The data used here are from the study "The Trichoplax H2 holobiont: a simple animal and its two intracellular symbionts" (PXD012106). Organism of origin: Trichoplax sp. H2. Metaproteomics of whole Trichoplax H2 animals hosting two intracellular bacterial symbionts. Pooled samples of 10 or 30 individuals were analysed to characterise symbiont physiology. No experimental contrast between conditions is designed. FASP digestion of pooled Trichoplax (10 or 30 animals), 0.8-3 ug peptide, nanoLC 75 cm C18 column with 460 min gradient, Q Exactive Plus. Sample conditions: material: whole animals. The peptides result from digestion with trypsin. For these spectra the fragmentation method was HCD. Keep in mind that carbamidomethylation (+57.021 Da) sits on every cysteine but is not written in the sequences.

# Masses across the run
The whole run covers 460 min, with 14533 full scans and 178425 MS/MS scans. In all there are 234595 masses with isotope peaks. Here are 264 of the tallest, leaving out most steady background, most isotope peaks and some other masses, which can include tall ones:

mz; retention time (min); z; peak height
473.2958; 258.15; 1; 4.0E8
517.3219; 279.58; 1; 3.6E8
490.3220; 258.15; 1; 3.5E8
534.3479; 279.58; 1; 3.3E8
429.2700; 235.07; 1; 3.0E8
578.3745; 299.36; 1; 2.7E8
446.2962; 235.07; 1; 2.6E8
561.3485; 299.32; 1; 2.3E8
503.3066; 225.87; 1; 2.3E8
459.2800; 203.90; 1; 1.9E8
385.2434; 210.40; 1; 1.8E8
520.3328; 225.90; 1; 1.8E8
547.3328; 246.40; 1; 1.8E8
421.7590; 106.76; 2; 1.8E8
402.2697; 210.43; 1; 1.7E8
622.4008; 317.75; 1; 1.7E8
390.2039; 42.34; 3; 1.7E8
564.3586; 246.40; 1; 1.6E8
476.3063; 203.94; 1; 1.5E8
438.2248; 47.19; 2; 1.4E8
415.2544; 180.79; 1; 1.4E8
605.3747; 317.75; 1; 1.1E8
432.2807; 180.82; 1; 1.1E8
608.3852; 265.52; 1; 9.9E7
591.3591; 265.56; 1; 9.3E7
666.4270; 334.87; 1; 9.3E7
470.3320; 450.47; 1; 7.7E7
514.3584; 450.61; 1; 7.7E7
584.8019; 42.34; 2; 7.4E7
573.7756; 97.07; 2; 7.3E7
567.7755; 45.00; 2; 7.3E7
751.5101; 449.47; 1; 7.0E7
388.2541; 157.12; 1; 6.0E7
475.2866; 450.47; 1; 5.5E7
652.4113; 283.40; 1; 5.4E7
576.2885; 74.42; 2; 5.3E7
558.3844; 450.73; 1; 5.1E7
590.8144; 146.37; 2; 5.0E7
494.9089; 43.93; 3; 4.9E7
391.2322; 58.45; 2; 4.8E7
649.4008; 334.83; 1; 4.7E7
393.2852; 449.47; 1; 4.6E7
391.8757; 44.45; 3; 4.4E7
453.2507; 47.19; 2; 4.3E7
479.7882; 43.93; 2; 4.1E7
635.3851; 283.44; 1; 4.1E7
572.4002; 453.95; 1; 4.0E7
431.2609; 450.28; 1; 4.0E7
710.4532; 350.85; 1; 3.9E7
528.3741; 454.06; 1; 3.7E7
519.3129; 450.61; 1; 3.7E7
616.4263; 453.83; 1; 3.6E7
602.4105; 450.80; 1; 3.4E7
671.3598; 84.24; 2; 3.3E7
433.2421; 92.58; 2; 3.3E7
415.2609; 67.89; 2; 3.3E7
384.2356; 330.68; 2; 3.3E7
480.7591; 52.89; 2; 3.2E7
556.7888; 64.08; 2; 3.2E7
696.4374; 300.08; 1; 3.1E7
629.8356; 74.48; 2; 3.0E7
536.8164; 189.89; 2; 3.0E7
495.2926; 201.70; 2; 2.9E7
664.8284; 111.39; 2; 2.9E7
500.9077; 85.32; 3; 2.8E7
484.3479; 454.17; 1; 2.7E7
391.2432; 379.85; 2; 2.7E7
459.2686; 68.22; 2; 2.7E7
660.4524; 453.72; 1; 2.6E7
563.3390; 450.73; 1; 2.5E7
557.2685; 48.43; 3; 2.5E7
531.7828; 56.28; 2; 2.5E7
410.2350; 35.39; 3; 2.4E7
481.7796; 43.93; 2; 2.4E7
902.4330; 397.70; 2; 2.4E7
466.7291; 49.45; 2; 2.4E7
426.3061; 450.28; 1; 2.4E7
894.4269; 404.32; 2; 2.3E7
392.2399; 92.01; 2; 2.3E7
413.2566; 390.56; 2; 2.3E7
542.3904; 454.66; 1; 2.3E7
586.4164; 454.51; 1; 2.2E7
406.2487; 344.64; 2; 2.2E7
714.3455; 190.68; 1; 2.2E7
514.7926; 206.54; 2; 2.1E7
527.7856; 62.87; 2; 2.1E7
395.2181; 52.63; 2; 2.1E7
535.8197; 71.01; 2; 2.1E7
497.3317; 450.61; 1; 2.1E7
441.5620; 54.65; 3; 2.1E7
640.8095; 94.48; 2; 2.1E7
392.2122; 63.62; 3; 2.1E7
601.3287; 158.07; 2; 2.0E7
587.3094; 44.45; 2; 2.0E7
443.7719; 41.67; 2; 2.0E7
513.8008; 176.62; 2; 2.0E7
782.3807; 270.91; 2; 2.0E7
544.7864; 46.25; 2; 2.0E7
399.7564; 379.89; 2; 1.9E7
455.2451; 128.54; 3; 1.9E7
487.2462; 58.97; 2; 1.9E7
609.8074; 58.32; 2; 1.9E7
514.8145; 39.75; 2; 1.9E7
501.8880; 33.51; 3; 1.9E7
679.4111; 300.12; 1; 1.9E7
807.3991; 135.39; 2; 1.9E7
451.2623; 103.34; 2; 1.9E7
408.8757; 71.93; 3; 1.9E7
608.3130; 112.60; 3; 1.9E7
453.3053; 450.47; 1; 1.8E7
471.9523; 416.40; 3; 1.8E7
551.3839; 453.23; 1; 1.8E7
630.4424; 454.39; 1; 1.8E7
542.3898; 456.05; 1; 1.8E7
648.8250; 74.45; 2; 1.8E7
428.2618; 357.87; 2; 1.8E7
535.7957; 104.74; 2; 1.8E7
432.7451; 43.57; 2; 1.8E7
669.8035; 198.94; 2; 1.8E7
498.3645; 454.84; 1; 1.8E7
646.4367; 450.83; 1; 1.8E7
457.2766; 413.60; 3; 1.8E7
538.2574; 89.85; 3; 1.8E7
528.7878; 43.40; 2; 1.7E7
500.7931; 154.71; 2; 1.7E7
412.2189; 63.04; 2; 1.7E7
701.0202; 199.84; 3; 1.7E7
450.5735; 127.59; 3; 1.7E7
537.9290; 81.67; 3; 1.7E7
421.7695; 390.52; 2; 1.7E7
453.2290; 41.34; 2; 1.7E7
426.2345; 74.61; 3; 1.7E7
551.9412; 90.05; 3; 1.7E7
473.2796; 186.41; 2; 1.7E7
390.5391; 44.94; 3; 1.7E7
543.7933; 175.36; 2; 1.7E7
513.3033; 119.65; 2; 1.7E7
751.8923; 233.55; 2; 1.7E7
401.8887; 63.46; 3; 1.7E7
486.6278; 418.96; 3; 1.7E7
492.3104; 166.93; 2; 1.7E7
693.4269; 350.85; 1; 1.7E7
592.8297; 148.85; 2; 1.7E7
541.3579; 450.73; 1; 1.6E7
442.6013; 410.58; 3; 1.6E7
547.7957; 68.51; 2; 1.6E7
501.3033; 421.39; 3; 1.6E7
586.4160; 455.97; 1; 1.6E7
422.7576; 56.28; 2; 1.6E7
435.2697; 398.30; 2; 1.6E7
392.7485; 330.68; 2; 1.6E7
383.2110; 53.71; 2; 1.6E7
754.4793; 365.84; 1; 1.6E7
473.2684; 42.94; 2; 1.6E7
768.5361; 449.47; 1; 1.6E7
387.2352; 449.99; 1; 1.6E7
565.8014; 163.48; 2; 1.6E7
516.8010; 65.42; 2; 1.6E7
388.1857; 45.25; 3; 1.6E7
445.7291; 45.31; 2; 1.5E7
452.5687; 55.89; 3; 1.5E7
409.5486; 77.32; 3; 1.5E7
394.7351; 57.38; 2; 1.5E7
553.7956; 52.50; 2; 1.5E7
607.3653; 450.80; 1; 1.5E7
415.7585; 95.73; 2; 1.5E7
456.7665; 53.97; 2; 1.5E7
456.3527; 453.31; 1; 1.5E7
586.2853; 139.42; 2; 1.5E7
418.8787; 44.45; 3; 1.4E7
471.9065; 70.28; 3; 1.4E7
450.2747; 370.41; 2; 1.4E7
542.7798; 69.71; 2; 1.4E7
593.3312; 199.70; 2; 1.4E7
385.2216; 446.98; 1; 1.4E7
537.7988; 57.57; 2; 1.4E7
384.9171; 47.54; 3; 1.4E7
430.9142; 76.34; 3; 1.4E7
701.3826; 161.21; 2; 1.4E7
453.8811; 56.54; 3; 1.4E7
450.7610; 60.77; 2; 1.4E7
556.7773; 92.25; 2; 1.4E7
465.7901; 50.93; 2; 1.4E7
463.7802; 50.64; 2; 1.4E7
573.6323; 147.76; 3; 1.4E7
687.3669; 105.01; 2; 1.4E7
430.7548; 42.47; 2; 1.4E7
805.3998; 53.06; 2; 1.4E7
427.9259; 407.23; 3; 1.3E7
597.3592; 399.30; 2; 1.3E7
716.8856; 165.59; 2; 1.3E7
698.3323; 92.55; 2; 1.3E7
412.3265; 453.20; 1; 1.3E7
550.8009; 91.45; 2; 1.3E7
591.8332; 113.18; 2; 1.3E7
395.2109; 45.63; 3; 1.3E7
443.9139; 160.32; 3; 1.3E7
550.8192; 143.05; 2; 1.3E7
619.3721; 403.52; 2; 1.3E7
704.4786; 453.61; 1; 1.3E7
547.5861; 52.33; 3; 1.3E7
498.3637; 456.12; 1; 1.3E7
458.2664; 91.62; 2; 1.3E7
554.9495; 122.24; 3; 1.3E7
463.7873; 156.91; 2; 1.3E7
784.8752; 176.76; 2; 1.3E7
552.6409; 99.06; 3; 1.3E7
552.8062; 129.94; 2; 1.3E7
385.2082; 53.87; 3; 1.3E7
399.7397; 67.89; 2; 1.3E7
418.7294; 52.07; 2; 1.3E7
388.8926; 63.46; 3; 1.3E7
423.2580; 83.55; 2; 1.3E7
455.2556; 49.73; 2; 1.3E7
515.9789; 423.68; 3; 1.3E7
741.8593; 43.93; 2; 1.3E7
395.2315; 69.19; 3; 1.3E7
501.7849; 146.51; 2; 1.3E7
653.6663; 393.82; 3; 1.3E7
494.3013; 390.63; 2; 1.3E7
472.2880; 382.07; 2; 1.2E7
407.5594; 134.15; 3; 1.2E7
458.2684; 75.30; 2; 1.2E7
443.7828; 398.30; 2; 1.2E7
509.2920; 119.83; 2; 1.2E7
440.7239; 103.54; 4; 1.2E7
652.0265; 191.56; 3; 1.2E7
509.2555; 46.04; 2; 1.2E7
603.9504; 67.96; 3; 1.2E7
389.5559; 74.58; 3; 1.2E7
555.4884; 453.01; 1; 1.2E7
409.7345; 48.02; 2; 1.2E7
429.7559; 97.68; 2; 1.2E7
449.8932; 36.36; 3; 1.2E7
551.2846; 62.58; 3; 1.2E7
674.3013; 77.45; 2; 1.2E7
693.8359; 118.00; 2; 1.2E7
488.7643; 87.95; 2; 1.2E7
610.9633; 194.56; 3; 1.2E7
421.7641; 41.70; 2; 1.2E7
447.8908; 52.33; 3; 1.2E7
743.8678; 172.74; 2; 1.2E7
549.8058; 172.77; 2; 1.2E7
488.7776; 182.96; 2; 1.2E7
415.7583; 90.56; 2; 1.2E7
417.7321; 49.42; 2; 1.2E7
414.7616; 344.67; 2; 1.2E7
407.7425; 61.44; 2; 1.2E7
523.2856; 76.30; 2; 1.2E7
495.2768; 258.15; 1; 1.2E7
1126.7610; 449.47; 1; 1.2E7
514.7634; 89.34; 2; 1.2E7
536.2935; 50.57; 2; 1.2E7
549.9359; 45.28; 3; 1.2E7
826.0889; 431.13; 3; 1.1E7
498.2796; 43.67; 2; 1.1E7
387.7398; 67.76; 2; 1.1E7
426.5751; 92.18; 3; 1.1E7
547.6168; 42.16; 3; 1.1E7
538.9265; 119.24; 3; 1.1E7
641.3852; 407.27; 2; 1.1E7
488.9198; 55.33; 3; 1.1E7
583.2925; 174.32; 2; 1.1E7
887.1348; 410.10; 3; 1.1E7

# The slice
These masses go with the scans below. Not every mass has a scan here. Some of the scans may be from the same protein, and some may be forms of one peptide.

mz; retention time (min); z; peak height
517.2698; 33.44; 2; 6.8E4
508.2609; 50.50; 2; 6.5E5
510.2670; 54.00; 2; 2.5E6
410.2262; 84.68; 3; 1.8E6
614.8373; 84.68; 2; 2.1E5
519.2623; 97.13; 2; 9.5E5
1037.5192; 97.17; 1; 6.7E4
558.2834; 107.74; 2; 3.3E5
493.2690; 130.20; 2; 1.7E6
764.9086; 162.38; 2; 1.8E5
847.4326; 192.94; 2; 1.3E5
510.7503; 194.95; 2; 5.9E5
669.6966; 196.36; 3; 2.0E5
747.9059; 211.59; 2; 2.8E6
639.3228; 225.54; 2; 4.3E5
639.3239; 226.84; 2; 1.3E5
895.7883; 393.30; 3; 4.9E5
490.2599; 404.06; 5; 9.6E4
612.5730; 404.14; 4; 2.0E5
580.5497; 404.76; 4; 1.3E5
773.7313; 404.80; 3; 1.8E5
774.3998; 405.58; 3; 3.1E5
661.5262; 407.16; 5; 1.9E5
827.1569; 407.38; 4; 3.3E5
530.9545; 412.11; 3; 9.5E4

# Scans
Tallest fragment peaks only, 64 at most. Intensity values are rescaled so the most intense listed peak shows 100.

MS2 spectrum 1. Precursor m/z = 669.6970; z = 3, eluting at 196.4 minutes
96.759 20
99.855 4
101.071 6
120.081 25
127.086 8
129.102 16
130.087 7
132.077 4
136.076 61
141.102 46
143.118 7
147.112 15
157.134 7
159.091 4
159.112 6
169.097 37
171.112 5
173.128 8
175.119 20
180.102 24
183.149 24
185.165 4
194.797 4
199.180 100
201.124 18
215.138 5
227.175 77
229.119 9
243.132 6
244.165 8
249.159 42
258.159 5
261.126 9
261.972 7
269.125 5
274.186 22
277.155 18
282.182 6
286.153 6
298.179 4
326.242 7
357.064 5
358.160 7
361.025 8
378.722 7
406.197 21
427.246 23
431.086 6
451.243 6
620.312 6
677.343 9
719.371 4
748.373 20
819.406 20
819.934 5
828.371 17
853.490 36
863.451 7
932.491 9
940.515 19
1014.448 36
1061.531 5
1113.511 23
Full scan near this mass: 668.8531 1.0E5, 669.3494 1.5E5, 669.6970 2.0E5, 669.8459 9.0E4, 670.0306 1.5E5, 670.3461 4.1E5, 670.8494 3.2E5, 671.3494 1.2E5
Possible peptides:
1) APLSIEEVEVSPPKAGEVR - 90%
Matched peaks:
mz,ion
175.12,y(1)
274.19,y(2)
378.72,y(7) 2+
853.49,y(8)
427.25,y(8) 2+
940.52,y(9)
819.93,y(15) 2+
863.45,y(16) 2+
169.10,b(2)
282.18,b(3)
141.10,a(2)
358.16,internal-EEV
Further peaks fit a co-eluting peptide: YIELAAGSVAGMR [z=2] - b(2) 277.16, b(3) 406.20, y(7) 677.34, y(8) 748.37, y(10) 932.49, y(11) 1061.53

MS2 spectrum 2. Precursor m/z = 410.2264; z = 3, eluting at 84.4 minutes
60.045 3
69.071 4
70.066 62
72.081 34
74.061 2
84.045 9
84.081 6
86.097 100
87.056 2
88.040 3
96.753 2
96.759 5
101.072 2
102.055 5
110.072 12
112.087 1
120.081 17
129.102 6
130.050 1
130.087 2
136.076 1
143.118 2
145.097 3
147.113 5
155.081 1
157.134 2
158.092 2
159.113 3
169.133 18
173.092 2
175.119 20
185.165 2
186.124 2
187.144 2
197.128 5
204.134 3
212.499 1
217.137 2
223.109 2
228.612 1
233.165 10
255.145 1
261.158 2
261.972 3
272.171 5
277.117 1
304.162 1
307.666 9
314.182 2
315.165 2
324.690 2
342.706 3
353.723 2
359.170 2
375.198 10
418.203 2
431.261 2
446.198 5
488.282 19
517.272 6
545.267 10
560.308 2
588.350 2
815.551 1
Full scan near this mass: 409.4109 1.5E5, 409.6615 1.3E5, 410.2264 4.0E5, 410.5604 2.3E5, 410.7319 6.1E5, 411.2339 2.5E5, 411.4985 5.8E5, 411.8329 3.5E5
Possible peptides:
1) SRDSVPVLAER - 99%
Matched peaks:
mz,ion
175.12,y(1)
304.16,y(2)
375.20,y(3)
488.28,y(4)
342.71,y(6) 2+
359.17,b(3)
446.20,b(4)
545.27,b(5)
158.09,y(1)-NH3
60.05,a(1)
418.20,a(4)
517.27,a(5)
169.13,internal-VP-CO
197.13,internal-VP
70.07,imm(P)
72.08,imm(V)
84.05,imm(E-H2O)
86.10,imm(L/I)
88.04,imm(D)
102.06,imm(E)
112.09,imm(R-NH3)

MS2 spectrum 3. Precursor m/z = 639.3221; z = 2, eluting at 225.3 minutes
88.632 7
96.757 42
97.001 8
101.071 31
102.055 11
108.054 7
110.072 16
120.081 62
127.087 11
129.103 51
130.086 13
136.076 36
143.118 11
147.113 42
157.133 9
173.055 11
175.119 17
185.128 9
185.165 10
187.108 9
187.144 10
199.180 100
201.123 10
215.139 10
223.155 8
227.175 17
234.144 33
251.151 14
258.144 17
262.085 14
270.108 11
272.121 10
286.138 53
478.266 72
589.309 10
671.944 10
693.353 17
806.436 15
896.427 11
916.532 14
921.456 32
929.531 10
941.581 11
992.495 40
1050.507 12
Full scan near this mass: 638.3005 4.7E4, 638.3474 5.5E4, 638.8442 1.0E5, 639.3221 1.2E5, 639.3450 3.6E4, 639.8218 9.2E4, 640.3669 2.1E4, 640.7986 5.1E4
Possible peptides:
1) DGLADLSQPFSK - 99%
Matched peaks:
mz,ion
147.11,y(1)
234.14,y(2)
478.27,y(4)
693.35,y(6)
806.44,y(7)
921.46,y(8)
992.50,y(9)
173.06,b(2)
286.14,b(3)
129.10,y(1)-H2O
130.09,y(1)-NH3
589.31,y(5)-NH3
258.14,a(3)
157.13,internal-LA-CO
185.13,internal-LA
201.12,internal-LS
101.07,imm(Q)
120.08,imm(F)

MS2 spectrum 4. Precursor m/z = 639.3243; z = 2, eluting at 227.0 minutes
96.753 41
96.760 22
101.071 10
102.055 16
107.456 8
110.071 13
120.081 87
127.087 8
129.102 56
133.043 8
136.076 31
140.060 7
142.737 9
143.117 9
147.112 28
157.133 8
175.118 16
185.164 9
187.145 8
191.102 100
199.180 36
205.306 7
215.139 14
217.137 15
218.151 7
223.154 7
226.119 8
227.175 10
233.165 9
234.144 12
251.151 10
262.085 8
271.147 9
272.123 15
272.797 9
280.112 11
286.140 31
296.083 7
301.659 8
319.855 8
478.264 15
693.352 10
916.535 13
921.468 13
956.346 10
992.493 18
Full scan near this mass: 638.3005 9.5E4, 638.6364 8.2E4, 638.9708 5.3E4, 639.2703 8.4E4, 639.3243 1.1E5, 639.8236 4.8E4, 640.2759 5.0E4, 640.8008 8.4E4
The same precursor as scan 3, but 2 min later. Shared peaks include that scan's b(3), y(1), y(2), y(4), y(6), y(8) and y(9).
Possible peptides:
1) DGLADLSQPFSK - 99%
Matched peaks:
mz,ion
147.11,y(1)
234.14,y(2)
478.26,y(4)
693.35,y(6)
921.47,y(8)
992.49,y(9)
286.14,b(3)
129.10,y(1)-H2O
101.07,imm(Q)
120.08,imm(F)

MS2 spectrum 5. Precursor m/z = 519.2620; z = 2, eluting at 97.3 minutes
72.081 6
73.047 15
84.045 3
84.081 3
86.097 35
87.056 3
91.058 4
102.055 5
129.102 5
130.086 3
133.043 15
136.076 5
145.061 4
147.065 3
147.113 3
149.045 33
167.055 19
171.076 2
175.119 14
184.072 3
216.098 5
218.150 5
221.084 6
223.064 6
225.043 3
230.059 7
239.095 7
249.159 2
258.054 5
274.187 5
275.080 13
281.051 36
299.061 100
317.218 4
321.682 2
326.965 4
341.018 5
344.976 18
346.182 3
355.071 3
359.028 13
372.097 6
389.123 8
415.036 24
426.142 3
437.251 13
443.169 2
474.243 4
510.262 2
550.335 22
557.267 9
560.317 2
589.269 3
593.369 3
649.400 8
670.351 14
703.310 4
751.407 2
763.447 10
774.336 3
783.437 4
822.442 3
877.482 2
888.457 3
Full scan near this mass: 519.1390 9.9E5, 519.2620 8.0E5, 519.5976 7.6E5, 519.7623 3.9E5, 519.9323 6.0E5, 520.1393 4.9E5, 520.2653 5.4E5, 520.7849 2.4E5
Possible peptides:
1) CNNVLYVR - 99%
Matched peaks:
mz,ion
175.12,y(1)
274.19,y(2)
437.25,y(3)
550.34,y(4)
649.40,y(5)
763.45,y(6)
877.48,y(7)
275.08,b(2)
389.12,b(3)
258.05,b(2)-NH3
372.10,b(3)-NH3
133.04,a(1)
510.26,precursor-H2O 2+
72.08,imm(V)
86.10,imm(L/I)
87.06,imm(N)
136.08,imm(Y)

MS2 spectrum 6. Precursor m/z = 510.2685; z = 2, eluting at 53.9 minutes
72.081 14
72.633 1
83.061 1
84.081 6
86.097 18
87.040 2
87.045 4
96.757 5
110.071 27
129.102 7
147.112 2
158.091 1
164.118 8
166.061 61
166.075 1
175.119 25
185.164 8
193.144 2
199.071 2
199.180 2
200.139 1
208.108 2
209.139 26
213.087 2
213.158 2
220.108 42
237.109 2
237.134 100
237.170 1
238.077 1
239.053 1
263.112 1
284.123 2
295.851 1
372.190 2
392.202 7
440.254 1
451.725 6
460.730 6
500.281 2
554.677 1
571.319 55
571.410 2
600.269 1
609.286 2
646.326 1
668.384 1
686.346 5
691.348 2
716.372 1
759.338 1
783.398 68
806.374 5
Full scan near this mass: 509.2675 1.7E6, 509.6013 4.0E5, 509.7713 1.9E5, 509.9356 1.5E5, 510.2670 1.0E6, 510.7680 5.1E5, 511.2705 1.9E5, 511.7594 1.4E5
Possible peptides:
1) VHPDAPLDR - 99%
Matched peaks:
mz,ion
175.12,y(1)
500.28,y(4)
571.32,y(5)
686.35,y(6)
783.40,y(7)
392.20,y(7) 2+
460.73,y(8) 2+
237.13,b(2)
158.09,y(1)-NH3
451.73,y(8)-H2O 2+
209.14,a(2)
213.09,internal-PD
284.12,internal-PDA
609.29,internal-PDAPLD
72.08,imm(V)
86.10,imm(L/I)
110.07,imm(H)

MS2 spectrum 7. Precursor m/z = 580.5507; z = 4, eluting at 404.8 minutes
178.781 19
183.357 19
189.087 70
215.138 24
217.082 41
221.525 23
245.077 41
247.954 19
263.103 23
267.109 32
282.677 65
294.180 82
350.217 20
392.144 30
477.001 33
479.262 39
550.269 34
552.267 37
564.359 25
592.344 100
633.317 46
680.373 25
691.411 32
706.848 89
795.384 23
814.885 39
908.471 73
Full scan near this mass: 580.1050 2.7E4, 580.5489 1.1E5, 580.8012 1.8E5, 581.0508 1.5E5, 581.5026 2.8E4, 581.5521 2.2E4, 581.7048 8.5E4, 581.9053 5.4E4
Possible peptides:
1) VLHELVSEFDELLDKEEFK - 99%
Matched peaks:
mz,ion
294.18,y(2)
552.27,y(4)
795.38,y(6)
908.47,y(7)
633.32,y(10) 2+
706.85,y(11) 2+
814.89,y(13) 2+
350.22,b(3)
479.26,b(4)
592.34,b(5)
691.41,b(6)
189.09,internal-SE-CO
217.08,internal-SE
245.08,internal-DE
263.10,internal-FD
267.11,internal-HE
392.14,internal-EFD

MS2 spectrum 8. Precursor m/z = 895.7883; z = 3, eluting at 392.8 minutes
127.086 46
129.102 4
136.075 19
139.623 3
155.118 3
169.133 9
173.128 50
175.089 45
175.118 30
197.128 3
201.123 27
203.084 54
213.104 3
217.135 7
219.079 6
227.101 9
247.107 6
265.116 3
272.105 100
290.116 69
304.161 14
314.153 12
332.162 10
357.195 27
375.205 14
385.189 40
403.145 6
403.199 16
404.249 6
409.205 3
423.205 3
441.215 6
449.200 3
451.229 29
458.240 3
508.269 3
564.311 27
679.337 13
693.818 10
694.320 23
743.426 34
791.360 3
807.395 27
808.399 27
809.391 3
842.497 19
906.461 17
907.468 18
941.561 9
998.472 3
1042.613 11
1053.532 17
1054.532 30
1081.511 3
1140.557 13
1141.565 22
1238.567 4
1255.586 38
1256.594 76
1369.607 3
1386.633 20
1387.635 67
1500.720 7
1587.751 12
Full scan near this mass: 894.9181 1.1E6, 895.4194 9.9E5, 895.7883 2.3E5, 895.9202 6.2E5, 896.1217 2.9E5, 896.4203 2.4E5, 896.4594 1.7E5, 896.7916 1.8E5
Possible peptides:
1) ELLHFMGTSTFSEYTVVPEISVAK - 60%
Matched peaks:
mz,ion
404.25,y(4)
743.43,y(7)
842.50,y(8)
941.56,y(9)
1042.61,y(10)
1141.57,b(20) 2+
129.10,y(1)-H2O
201.12,y(2)-NH3
998.47,b(9)-H2O
136.08,imm(Y)

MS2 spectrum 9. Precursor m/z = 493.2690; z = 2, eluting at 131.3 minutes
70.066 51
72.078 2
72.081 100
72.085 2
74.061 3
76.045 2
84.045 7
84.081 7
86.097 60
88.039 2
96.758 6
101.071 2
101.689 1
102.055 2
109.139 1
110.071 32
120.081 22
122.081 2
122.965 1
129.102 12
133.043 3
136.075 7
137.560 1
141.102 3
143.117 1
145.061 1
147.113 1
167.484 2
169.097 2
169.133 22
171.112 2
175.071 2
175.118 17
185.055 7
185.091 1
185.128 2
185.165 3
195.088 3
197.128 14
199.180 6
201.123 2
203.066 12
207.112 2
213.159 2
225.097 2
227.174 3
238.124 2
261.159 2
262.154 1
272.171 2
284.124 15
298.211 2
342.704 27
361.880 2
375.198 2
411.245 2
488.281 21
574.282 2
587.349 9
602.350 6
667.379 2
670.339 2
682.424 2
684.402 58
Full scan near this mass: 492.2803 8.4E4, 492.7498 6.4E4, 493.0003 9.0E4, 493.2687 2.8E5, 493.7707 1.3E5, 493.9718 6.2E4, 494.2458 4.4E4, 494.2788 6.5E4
Compared with scan 2, the neutral mass is about 243.13 Da lighter. The peaks in common include that scan's y(1), y(3), y(4) and y(6) 2+. Moved by the same mass: that scan's b(4) to 203.07 (b(2) here).
Possible peptides:
1) DSVPVLAER - 99%
Matched peaks:
mz,ion
175.12,y(1)
375.20,y(3)
488.28,y(4)
587.35,y(5)
684.40,y(6)
342.70,y(6) 2+
203.07,b(2)
667.38,y(6)-NH3
185.06,b(2)-H2O
284.12,b(3)-H2O
88.04,a(1)
175.07,a(2)
169.13,internal-VP-CO
185.13,internal-LA
185.17,internal-VL-CO
197.13,internal-VP
213.16,internal-VL
70.07,imm(P)
72.08,imm(V)
84.05,imm(E-H2O)
86.10,imm(L/I)
102.06,imm(E)

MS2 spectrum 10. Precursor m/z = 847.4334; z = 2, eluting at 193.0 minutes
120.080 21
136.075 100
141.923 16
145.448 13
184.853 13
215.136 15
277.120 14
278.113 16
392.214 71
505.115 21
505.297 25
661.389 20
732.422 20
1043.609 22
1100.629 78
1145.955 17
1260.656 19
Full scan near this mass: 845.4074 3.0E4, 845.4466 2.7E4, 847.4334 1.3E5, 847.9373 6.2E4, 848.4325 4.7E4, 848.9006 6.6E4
Possible peptides:
1) VGYNCGPLTAGVIGTSK - 90%
Matched peaks:
mz,ion
392.21,y(4)
505.30,y(5)
661.39,y(7)
732.42,y(8)
1043.61,y(11)
1100.63,y(12)
1260.66,y(13)
278.11,internal-YN
136.08,imm(Y)

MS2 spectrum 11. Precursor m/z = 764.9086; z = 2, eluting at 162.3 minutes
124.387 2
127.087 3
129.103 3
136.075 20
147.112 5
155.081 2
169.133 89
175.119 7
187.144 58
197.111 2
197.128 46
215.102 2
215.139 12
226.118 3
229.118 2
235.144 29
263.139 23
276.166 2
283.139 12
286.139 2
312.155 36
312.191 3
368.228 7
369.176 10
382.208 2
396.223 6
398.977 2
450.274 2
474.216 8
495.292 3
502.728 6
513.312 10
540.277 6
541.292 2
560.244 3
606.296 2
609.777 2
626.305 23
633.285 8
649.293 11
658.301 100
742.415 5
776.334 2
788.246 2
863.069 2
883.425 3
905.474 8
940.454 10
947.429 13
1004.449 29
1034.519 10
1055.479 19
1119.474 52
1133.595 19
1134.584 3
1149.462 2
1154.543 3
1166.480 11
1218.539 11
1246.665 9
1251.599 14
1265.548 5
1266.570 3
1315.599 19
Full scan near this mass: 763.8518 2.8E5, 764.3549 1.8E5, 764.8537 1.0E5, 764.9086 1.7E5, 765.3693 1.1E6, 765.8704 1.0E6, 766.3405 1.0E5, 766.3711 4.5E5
Possible peptides:
1) GPQIVEYTQPIQR - 90%
Matched peaks:
mz,ion
175.12,y(1)
513.31,y(4)
742.42,y(6)
905.47,y(7)
1034.52,y(8)
1133.60,y(9)
1246.67,y(10)
155.08,b(2)
283.14,b(3)
396.22,b(4)
495.29,b(5)
127.09,a(2)
368.23,a(4)
136.08,imm(Y)
Further peaks fit a co-eluting peptide: TIPVDGPYM[+15.9949]TYTR [z=2] - b(2) 215.14, y(2) 276.17, b(3) 312.19, y(4) 540.28, y(7) 947.43, y(8) 1004.45, y(9) 1119.47, y(10) 1218.54, y(11) 1315.60

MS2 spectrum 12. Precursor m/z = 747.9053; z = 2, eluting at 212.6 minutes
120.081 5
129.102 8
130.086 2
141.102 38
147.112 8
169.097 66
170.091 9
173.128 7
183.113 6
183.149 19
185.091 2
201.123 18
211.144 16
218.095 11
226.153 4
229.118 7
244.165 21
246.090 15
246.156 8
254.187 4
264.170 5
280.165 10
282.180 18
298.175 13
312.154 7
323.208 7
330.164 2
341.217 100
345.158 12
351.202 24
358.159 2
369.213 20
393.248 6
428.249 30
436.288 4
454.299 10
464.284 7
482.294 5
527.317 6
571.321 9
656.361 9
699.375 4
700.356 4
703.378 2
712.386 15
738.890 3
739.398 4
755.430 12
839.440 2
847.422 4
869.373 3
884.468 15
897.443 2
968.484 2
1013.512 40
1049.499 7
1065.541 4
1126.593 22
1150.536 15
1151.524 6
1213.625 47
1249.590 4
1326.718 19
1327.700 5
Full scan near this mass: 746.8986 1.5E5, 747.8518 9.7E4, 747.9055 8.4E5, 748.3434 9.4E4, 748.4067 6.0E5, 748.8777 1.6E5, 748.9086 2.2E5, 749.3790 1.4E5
Compared with scan 1, the neutral mass is about 512.27 Da lighter. Shared peaks include that scan's b(2) and b(3). Moved by the same mass: scan 1's y(8) to 341.22 (y(3) here), y(9) to 428.25 (y(4) here).
Possible peptides:
1) APLSIEEVEVSPPK - 99%
Matched peaks:
mz,ion
147.11,y(1)
244.17,y(2)
341.22,y(3)
428.25,y(4)
527.32,y(5)
656.36,y(6)
755.43,y(7)
884.47,y(8)
1013.51,y(9)
1126.59,y(10)
1213.63,y(11)
1326.72,y(12)
712.39,y(13) 2+
169.10,b(2)
282.18,b(3)
369.21,b(4)
482.29,b(5)
968.48,b(9)
129.10,y(1)-H2O
130.09,y(1)-NH3
226.15,y(2)-H2O
323.21,y(3)-H2O
703.38,y(13)-H2O 2+
264.17,b(3)-H2O
351.20,b(4)-H2O
464.28,b(5)-H2O
141.10,a(2)
254.19,a(3)
454.30,a(5)
173.13,internal-LS-CO
183.11,internal-LS-H2O
183.15,internal-PL-CO
185.09,internal-SP
201.12,internal-LS
211.14,internal-PL
229.12,internal-EV
280.17,internal-PLS-H2O
298.18,internal-PLS
312.15,internal-SIE-H2O
330.16,internal-SIE
358.16,internal-EEV
Further peaks fit a co-eluting peptide: NMVTSDFEPLDAR [z=2] - b(2) 246.09, y(2) 246.16, b(3) 345.16, y(5) 571.32, y(6) 700.36, y(7) 847.42, y(10) 1150.54

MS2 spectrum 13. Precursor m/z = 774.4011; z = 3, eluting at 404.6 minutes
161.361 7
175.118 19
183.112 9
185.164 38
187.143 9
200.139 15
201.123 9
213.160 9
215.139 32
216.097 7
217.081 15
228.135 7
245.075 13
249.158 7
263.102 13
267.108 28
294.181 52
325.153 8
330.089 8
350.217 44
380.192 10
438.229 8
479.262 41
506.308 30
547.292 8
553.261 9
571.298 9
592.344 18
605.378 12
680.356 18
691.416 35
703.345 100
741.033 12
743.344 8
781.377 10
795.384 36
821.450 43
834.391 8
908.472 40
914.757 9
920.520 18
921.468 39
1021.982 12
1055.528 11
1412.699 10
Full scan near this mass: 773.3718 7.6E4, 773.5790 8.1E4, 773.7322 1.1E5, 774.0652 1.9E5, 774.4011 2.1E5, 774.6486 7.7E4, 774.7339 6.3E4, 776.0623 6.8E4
Possible peptides:
1) VLHELVSEFDELLDKEEFK with an M+2 precursor - 99%
Matched peaks:
mz,ion
294.18,y(2)
680.36,y(5)
795.38,y(6)
908.47,y(7)
1412.70,y(11)
213.16,b(2)
350.22,b(3)
479.26,b(4)
592.34,b(5)
691.42,b(6)
185.16,a(2)
380.19,internal-LHE

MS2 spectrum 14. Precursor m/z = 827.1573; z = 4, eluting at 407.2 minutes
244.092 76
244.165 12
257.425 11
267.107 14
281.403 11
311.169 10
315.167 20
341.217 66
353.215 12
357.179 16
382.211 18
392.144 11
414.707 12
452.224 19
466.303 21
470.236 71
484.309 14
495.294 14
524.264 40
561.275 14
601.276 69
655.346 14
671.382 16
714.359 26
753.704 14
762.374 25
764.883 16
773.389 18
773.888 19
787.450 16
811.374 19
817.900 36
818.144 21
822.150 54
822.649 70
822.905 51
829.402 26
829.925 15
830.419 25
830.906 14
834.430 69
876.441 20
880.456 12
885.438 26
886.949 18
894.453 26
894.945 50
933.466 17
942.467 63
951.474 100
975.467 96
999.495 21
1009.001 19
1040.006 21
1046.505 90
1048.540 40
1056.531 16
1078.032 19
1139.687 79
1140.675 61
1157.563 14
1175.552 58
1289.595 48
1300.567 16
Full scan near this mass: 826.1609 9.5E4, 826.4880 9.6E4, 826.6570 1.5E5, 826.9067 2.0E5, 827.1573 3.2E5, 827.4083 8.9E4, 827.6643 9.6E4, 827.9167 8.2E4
Possible peptides:
1) ELKLDEFITHTMSLENINEAFNLMHEGK with an M+2 precursor - 90%
Matched peaks:
mz,ion
470.24,y(4)
601.28,y(5)
714.36,y(6)
414.71,y(7) 2+
975.47,y(8)
1046.51,y(9)
1175.55,y(10)
1289.60,y(11)
484.31,b(4)
773.39,b(13) 2+
829.93,b(14) 2+
894.45,b(15) 2+
951.47,b(16) 2+
315.17,y(3)-H2O
452.22,y(4)-H2O
811.37,y(7)-NH3
1157.56,y(10)-H2O
353.22,b(3)-H2O
466.30,b(4)-H2O
655.35,b(11)-H2O 2+
764.88,b(13)-NH3 2+
885.44,b(15)-H2O 2+
942.47,b(16)-H2O 2+
999.50,b(17)-NH3 2+
1056.53,b(18)-NH3 2+
822.15,precursor-H2O 4+
244.09,internal-EN
267.11,internal-HE
357.18,internal-LEN
392.14,internal-DEF
773.89,b(13) 2+ 13C
830.42,b(14) 2+ 13C

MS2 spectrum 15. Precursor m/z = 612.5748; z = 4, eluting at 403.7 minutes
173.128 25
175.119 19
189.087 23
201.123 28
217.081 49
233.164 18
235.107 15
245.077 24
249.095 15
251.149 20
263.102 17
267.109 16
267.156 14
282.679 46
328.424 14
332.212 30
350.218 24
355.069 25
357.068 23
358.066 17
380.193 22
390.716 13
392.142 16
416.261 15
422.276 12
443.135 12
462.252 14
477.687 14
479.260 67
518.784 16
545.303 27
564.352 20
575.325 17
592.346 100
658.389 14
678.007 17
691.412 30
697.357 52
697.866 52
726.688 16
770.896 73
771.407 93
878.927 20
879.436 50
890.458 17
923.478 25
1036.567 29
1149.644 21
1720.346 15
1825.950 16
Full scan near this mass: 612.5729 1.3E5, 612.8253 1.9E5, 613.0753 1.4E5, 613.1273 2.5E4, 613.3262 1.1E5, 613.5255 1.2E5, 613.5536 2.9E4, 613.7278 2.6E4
Relative to scan 7, this peptide measures about 128.10 Da heavier. Shared peaks include that scan's b(3), b(4), b(5) and b(6). Shifted by that mass, divided by the ion's charge: scan 7's y(2) to 422.28 (y(3) here), y(6) to 923.48 (y(7) here), y(7) to 1036.57 (y(8) here), y(10) 2+ to 697.36 (y(11) 2+ here), y(11) 2+ to 770.90 (y(12) 2+ here).
Possible peptides:
1) VLHELVSEFDELLDKEEFKK - 99%
Matched peaks:
mz,ion
422.28,y(3)
923.48,y(7)
462.25,y(7) 2+
1036.57,y(8)
518.78,y(8) 2+
1149.64,y(9)
575.33,y(9) 2+
697.36,y(11) 2+
770.90,y(12) 2+
878.93,y(14) 2+
350.22,b(3)
479.26,b(4)
592.35,b(5)
691.41,b(6)
267.16,y(4)-H2O 2+
332.21,b(3)-H2O
564.35,a(5)
380.19,internal-LHE
392.14,internal-EFD

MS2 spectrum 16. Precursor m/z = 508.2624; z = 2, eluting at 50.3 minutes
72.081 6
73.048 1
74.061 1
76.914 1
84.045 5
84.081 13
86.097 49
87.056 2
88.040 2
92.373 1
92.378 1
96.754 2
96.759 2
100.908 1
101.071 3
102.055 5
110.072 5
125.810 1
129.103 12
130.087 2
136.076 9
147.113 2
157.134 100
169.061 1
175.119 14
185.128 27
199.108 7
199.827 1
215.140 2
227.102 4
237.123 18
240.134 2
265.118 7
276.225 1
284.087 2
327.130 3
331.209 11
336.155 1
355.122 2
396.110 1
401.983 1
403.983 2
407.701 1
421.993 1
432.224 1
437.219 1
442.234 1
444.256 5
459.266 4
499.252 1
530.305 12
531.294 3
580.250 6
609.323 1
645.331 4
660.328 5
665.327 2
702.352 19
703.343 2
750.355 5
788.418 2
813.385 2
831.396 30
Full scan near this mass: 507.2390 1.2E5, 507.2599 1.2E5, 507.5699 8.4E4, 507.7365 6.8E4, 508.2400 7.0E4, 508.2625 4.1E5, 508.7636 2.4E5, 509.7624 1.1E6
Possible peptides:
1) AIEGDAQGVR - 99%
Matched peaks:
mz,ion
175.12,y(1)
331.21,y(3)
459.27,y(4)
530.31,y(5)
645.33,y(6)
702.35,y(7)
831.40,y(8)
185.13,b(2)
813.39,y(8)-H2O
157.13,a(2)
499.25,precursor-H2O 2+
72.08,imm(V)
84.05,imm(E-H2O)
86.10,imm(L/I)
88.04,imm(D)
101.07,imm(Q)
102.06,imm(E)

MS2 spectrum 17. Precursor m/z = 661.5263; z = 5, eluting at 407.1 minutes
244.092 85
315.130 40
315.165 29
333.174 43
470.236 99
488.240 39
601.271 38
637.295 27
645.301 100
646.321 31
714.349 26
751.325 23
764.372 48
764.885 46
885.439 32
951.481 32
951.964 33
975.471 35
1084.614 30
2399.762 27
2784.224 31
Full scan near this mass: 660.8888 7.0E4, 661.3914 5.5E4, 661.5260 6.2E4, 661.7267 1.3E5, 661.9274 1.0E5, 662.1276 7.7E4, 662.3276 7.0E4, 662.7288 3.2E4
Possible peptides:
1) ELKLDEFITHTMSLENINEAFNLMHEGK - 90%
Matched peaks:
mz,ion
333.17,y(3)
470.24,y(4)
601.27,y(5)
714.35,y(6)
975.47,y(8)
488.24,y(8) 2+
645.30,y(11) 2+
951.48,b(16) 2+
315.17,y(3)-H2O
764.37,b(13)-H2O 2+
764.89,b(13)-NH3 2+
885.44,b(15)-H2O 2+
244.09,internal-EN
315.13,internal-NEA

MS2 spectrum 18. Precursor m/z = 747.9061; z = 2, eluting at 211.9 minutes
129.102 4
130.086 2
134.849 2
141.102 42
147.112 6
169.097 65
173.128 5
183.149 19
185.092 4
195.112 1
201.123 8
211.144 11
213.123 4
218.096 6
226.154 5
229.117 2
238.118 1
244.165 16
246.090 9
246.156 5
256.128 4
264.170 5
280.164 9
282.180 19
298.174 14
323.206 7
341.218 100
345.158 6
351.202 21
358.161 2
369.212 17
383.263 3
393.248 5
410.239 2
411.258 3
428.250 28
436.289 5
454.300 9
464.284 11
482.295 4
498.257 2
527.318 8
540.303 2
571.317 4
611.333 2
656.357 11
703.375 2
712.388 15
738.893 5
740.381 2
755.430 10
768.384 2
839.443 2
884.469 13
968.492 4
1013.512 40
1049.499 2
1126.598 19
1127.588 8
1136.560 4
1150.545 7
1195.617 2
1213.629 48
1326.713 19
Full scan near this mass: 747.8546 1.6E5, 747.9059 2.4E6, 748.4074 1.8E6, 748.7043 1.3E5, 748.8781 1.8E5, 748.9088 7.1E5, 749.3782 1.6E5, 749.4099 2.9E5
The same precursor as scan 12. The peaks in common include that scan's y(6), y(7), y(8), y(9), y(10), y(11), y(12) and y(13) 2+.
Possible peptides:
1) APLSIEEVEVSPPK - 99%
Matched peaks:
mz,ion
147.11,y(1)
244.17,y(2)
341.22,y(3)
428.25,y(4)
527.32,y(5)
656.36,y(6)
755.43,y(7)
884.47,y(8)
1013.51,y(9)
1126.60,y(10)
1213.63,y(11)
1326.71,y(12)
712.39,y(13) 2+
169.10,b(2)
282.18,b(3)
369.21,b(4)
482.30,b(5)
611.33,b(6)
740.38,b(7)
839.44,b(8)
968.49,b(9)
129.10,y(1)-H2O
130.09,y(1)-NH3
226.15,y(2)-H2O
323.21,y(3)-H2O
410.24,y(4)-H2O
498.26,y(9)-H2O 2+
1195.62,y(11)-H2O
703.38,y(13)-H2O 2+
264.17,b(3)-H2O
351.20,b(4)-H2O
464.28,b(5)-H2O
141.10,a(2)
454.30,a(5)
738.89,precursor-H2O 2+
173.13,internal-LS-CO
183.15,internal-PL-CO
185.09,internal-SP
195.11,internal-PP
201.12,internal-LS
211.14,internal-PL
229.12,internal-EV
280.16,internal-PLS-H2O
298.17,internal-PLS
358.16,internal-EEV
411.26,internal-PLSI
540.30,internal-PLSIE

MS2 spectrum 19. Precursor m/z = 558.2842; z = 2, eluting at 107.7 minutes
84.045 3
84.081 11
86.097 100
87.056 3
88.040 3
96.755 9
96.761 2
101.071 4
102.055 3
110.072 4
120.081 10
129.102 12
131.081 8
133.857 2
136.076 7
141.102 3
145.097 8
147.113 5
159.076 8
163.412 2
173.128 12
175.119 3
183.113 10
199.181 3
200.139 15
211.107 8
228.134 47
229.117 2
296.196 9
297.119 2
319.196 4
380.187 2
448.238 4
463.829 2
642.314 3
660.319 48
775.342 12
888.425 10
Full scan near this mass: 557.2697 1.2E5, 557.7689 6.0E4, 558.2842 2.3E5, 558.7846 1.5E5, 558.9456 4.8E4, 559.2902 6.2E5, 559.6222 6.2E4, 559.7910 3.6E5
Possible peptides:
1) INIDPDEATK - 99%
Matched peaks:
mz,ion
147.11,y(1)
319.20,y(3)
448.24,y(4)
660.32,y(6)
775.34,y(7)
888.43,y(8)
228.13,b(2)
129.10,y(1)-H2O
211.11,b(2)-NH3
200.14,a(2)
229.12,internal-ID
84.05,imm(E-H2O)
84.08,imm(K-NH3)
86.10,imm(L/I)
87.06,imm(N)
88.04,imm(D)
102.06,imm(E)

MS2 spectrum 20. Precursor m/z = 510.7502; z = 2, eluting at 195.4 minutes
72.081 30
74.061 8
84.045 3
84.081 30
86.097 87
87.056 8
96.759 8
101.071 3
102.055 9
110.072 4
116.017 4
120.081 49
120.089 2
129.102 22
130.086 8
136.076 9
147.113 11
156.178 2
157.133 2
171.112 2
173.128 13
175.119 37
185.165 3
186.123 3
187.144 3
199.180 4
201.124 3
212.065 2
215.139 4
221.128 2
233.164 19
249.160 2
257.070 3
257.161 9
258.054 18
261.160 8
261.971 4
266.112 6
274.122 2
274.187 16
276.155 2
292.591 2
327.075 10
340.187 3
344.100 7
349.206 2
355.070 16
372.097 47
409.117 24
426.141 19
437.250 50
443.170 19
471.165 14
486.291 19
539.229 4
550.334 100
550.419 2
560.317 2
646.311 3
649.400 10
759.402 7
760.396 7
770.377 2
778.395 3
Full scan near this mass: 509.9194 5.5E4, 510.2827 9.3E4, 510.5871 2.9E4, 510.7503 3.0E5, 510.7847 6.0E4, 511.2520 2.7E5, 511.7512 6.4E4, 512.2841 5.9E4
Possible peptides:
1) CNN[-17.0265]VLYVR - 50%
2) CN[-17.0265]NVLYVR - 25%
Matched peaks (top candidate):
mz,ion
175.12,y(1)
274.19,y(2)
437.25,y(3)
550.33,y(4)
649.40,y(5)
372.10,b(3)
471.17,b(4)
257.16,y(2)-NH3
257.07,b(2)-H2O
258.05,b(2)-NH3
355.07,b(3)-NH3
344.10,a(3)
443.17,a(4)
212.07,internal-NN[-17.0265]
72.08,imm(V)
86.10,imm(L/I)
87.06,imm(N)
136.08,imm(Y)

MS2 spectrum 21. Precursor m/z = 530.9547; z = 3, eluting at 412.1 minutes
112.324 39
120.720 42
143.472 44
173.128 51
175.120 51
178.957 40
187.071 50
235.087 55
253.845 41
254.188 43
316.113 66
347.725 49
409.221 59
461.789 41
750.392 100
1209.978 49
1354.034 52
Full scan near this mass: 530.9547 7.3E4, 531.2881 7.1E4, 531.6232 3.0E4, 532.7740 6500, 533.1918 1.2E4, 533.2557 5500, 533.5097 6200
Possible peptides:
1) ADELVSLLNNLFSR - 90%
Matched peaks:
mz,ion
175.12,y(1)
409.22,y(3)
750.39,y(6)
187.07,b(2)
316.11,b(3)

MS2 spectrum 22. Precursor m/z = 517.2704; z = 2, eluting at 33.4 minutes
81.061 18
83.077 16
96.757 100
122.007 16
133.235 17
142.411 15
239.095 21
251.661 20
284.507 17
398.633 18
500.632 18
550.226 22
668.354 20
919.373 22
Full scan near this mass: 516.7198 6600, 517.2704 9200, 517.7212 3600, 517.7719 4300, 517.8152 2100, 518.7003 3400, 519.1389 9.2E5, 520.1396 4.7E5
Possible peptides:
1) LDHTYKEK - 60%
Matched peaks:
mz,ion
668.35,y(5)

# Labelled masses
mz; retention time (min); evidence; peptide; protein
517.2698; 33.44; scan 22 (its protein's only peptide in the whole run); LDHTYKEK (uncertain); Uncharacterized protein (B3S823), if the peptide is right (rests on one peptide)
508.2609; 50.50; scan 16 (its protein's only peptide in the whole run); AIEGDAQGVR; Peptidase M14 domain-containing protein (B3RVW8) (rests on one peptide)
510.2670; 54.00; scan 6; VHPDAPLDR; S-(hydroxymethyl)glutathione dehydrogenase (B3RW57)
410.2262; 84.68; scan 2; SRDSVPVLAER; S-(hydroxymethyl)glutathione dehydrogenase (B3RW57)
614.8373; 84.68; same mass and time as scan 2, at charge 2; SRDSVPVLAER; S-(hydroxymethyl)glutathione dehydrogenase (B3RW57)
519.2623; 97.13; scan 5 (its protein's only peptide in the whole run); CNNVLYVR; Sm protein F (B3S0D5) (rests on one peptide)
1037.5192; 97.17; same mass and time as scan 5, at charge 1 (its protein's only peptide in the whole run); CNNVLYVR; Sm protein F (B3S0D5) (rests on one peptide)
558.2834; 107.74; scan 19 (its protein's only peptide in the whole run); INIDPDEATK; Death domain-containing protein (B3SDX2) (rests on one peptide)
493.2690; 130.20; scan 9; DSVPVLAER; S-(hydroxymethyl)glutathione dehydrogenase (B3RW57)
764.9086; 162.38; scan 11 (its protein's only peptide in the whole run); GPQIVEYTQPIQR; Small ribosomal subunit protein mS33 (B3RNX2) (rests on one peptide)
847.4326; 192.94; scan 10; VGYNCGPLTAGVIGTSK; adenylate cyclase (B3S9N0)
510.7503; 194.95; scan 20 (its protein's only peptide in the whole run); CNN[-17.0265]VLYVR (only a guess); Sm protein F (B3S0D5), if the peptide is right (rests on one peptide)
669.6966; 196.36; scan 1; APLSIEEVEVSPPKAGEVR; S-(hydroxymethyl)glutathione dehydrogenase (B3RW57)
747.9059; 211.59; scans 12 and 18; APLSIEEVEVSPPK; S-(hydroxymethyl)glutathione dehydrogenase (B3RW57)
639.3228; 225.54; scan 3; DGLADLSQPFSK; adenylate cyclase (B3S9N0)
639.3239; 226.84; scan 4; DGLADLSQPFSK; adenylate cyclase (B3S9N0)
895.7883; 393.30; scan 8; ELLHFMGTSTFSEYTVVPEISVAK (uncertain); S-(hydroxymethyl)glutathione dehydrogenase (B3RW57), if the peptide is right
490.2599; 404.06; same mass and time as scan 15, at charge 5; VLHELVSEFDELLDKEEFKK; adenylate cyclase (B3S9N0)
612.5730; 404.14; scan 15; VLHELVSEFDELLDKEEFKK; adenylate cyclase (B3S9N0)
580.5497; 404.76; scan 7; VLHELVSEFDELLDKEEFK; adenylate cyclase (B3S9N0)
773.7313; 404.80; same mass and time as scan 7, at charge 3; VLHELVSEFDELLDKEEFK; adenylate cyclase (B3S9N0)
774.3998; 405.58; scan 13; VLHELVSEFDELLDKEEFK with an M+2 precursor; adenylate cyclase (B3S9N0)
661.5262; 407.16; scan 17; ELKLDEFITHTMSLENINEAFNLMHEGK; S-(hydroxymethyl)glutathione dehydrogenase (B3RW57)
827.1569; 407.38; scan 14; ELKLDEFITHTMSLENINEAFNLMHEGK with an M+2 precursor; S-(hydroxymethyl)glutathione dehydrogenase (B3RW57)
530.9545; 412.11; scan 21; ADELVSLLNNLFSR; adenylate cyclase (B3S9N0)

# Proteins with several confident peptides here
- Scans 1, 2, 6, 9, 12, 14, 17 and 18: 6 peptides of S-(hydroxymethyl)glutathione dehydrogenase (TRIADDRAFT_55892, B3RW57, Trichoplax adhaerens). These scans cover residues 21-39, 163-171, 327-337 and 342-369 of its 376 residues. Scan 8 may belong here too.
- Scans 3, 4, 7, 10, 13, 15 and 21: 5 peptides of adenylate cyclase (TRIADDRAFT_31746, B3S9N0, Trichoplax adhaerens). These scans cover residues 293-306, 652-663, 960-979 and 1039-1055 of its 1126 residues.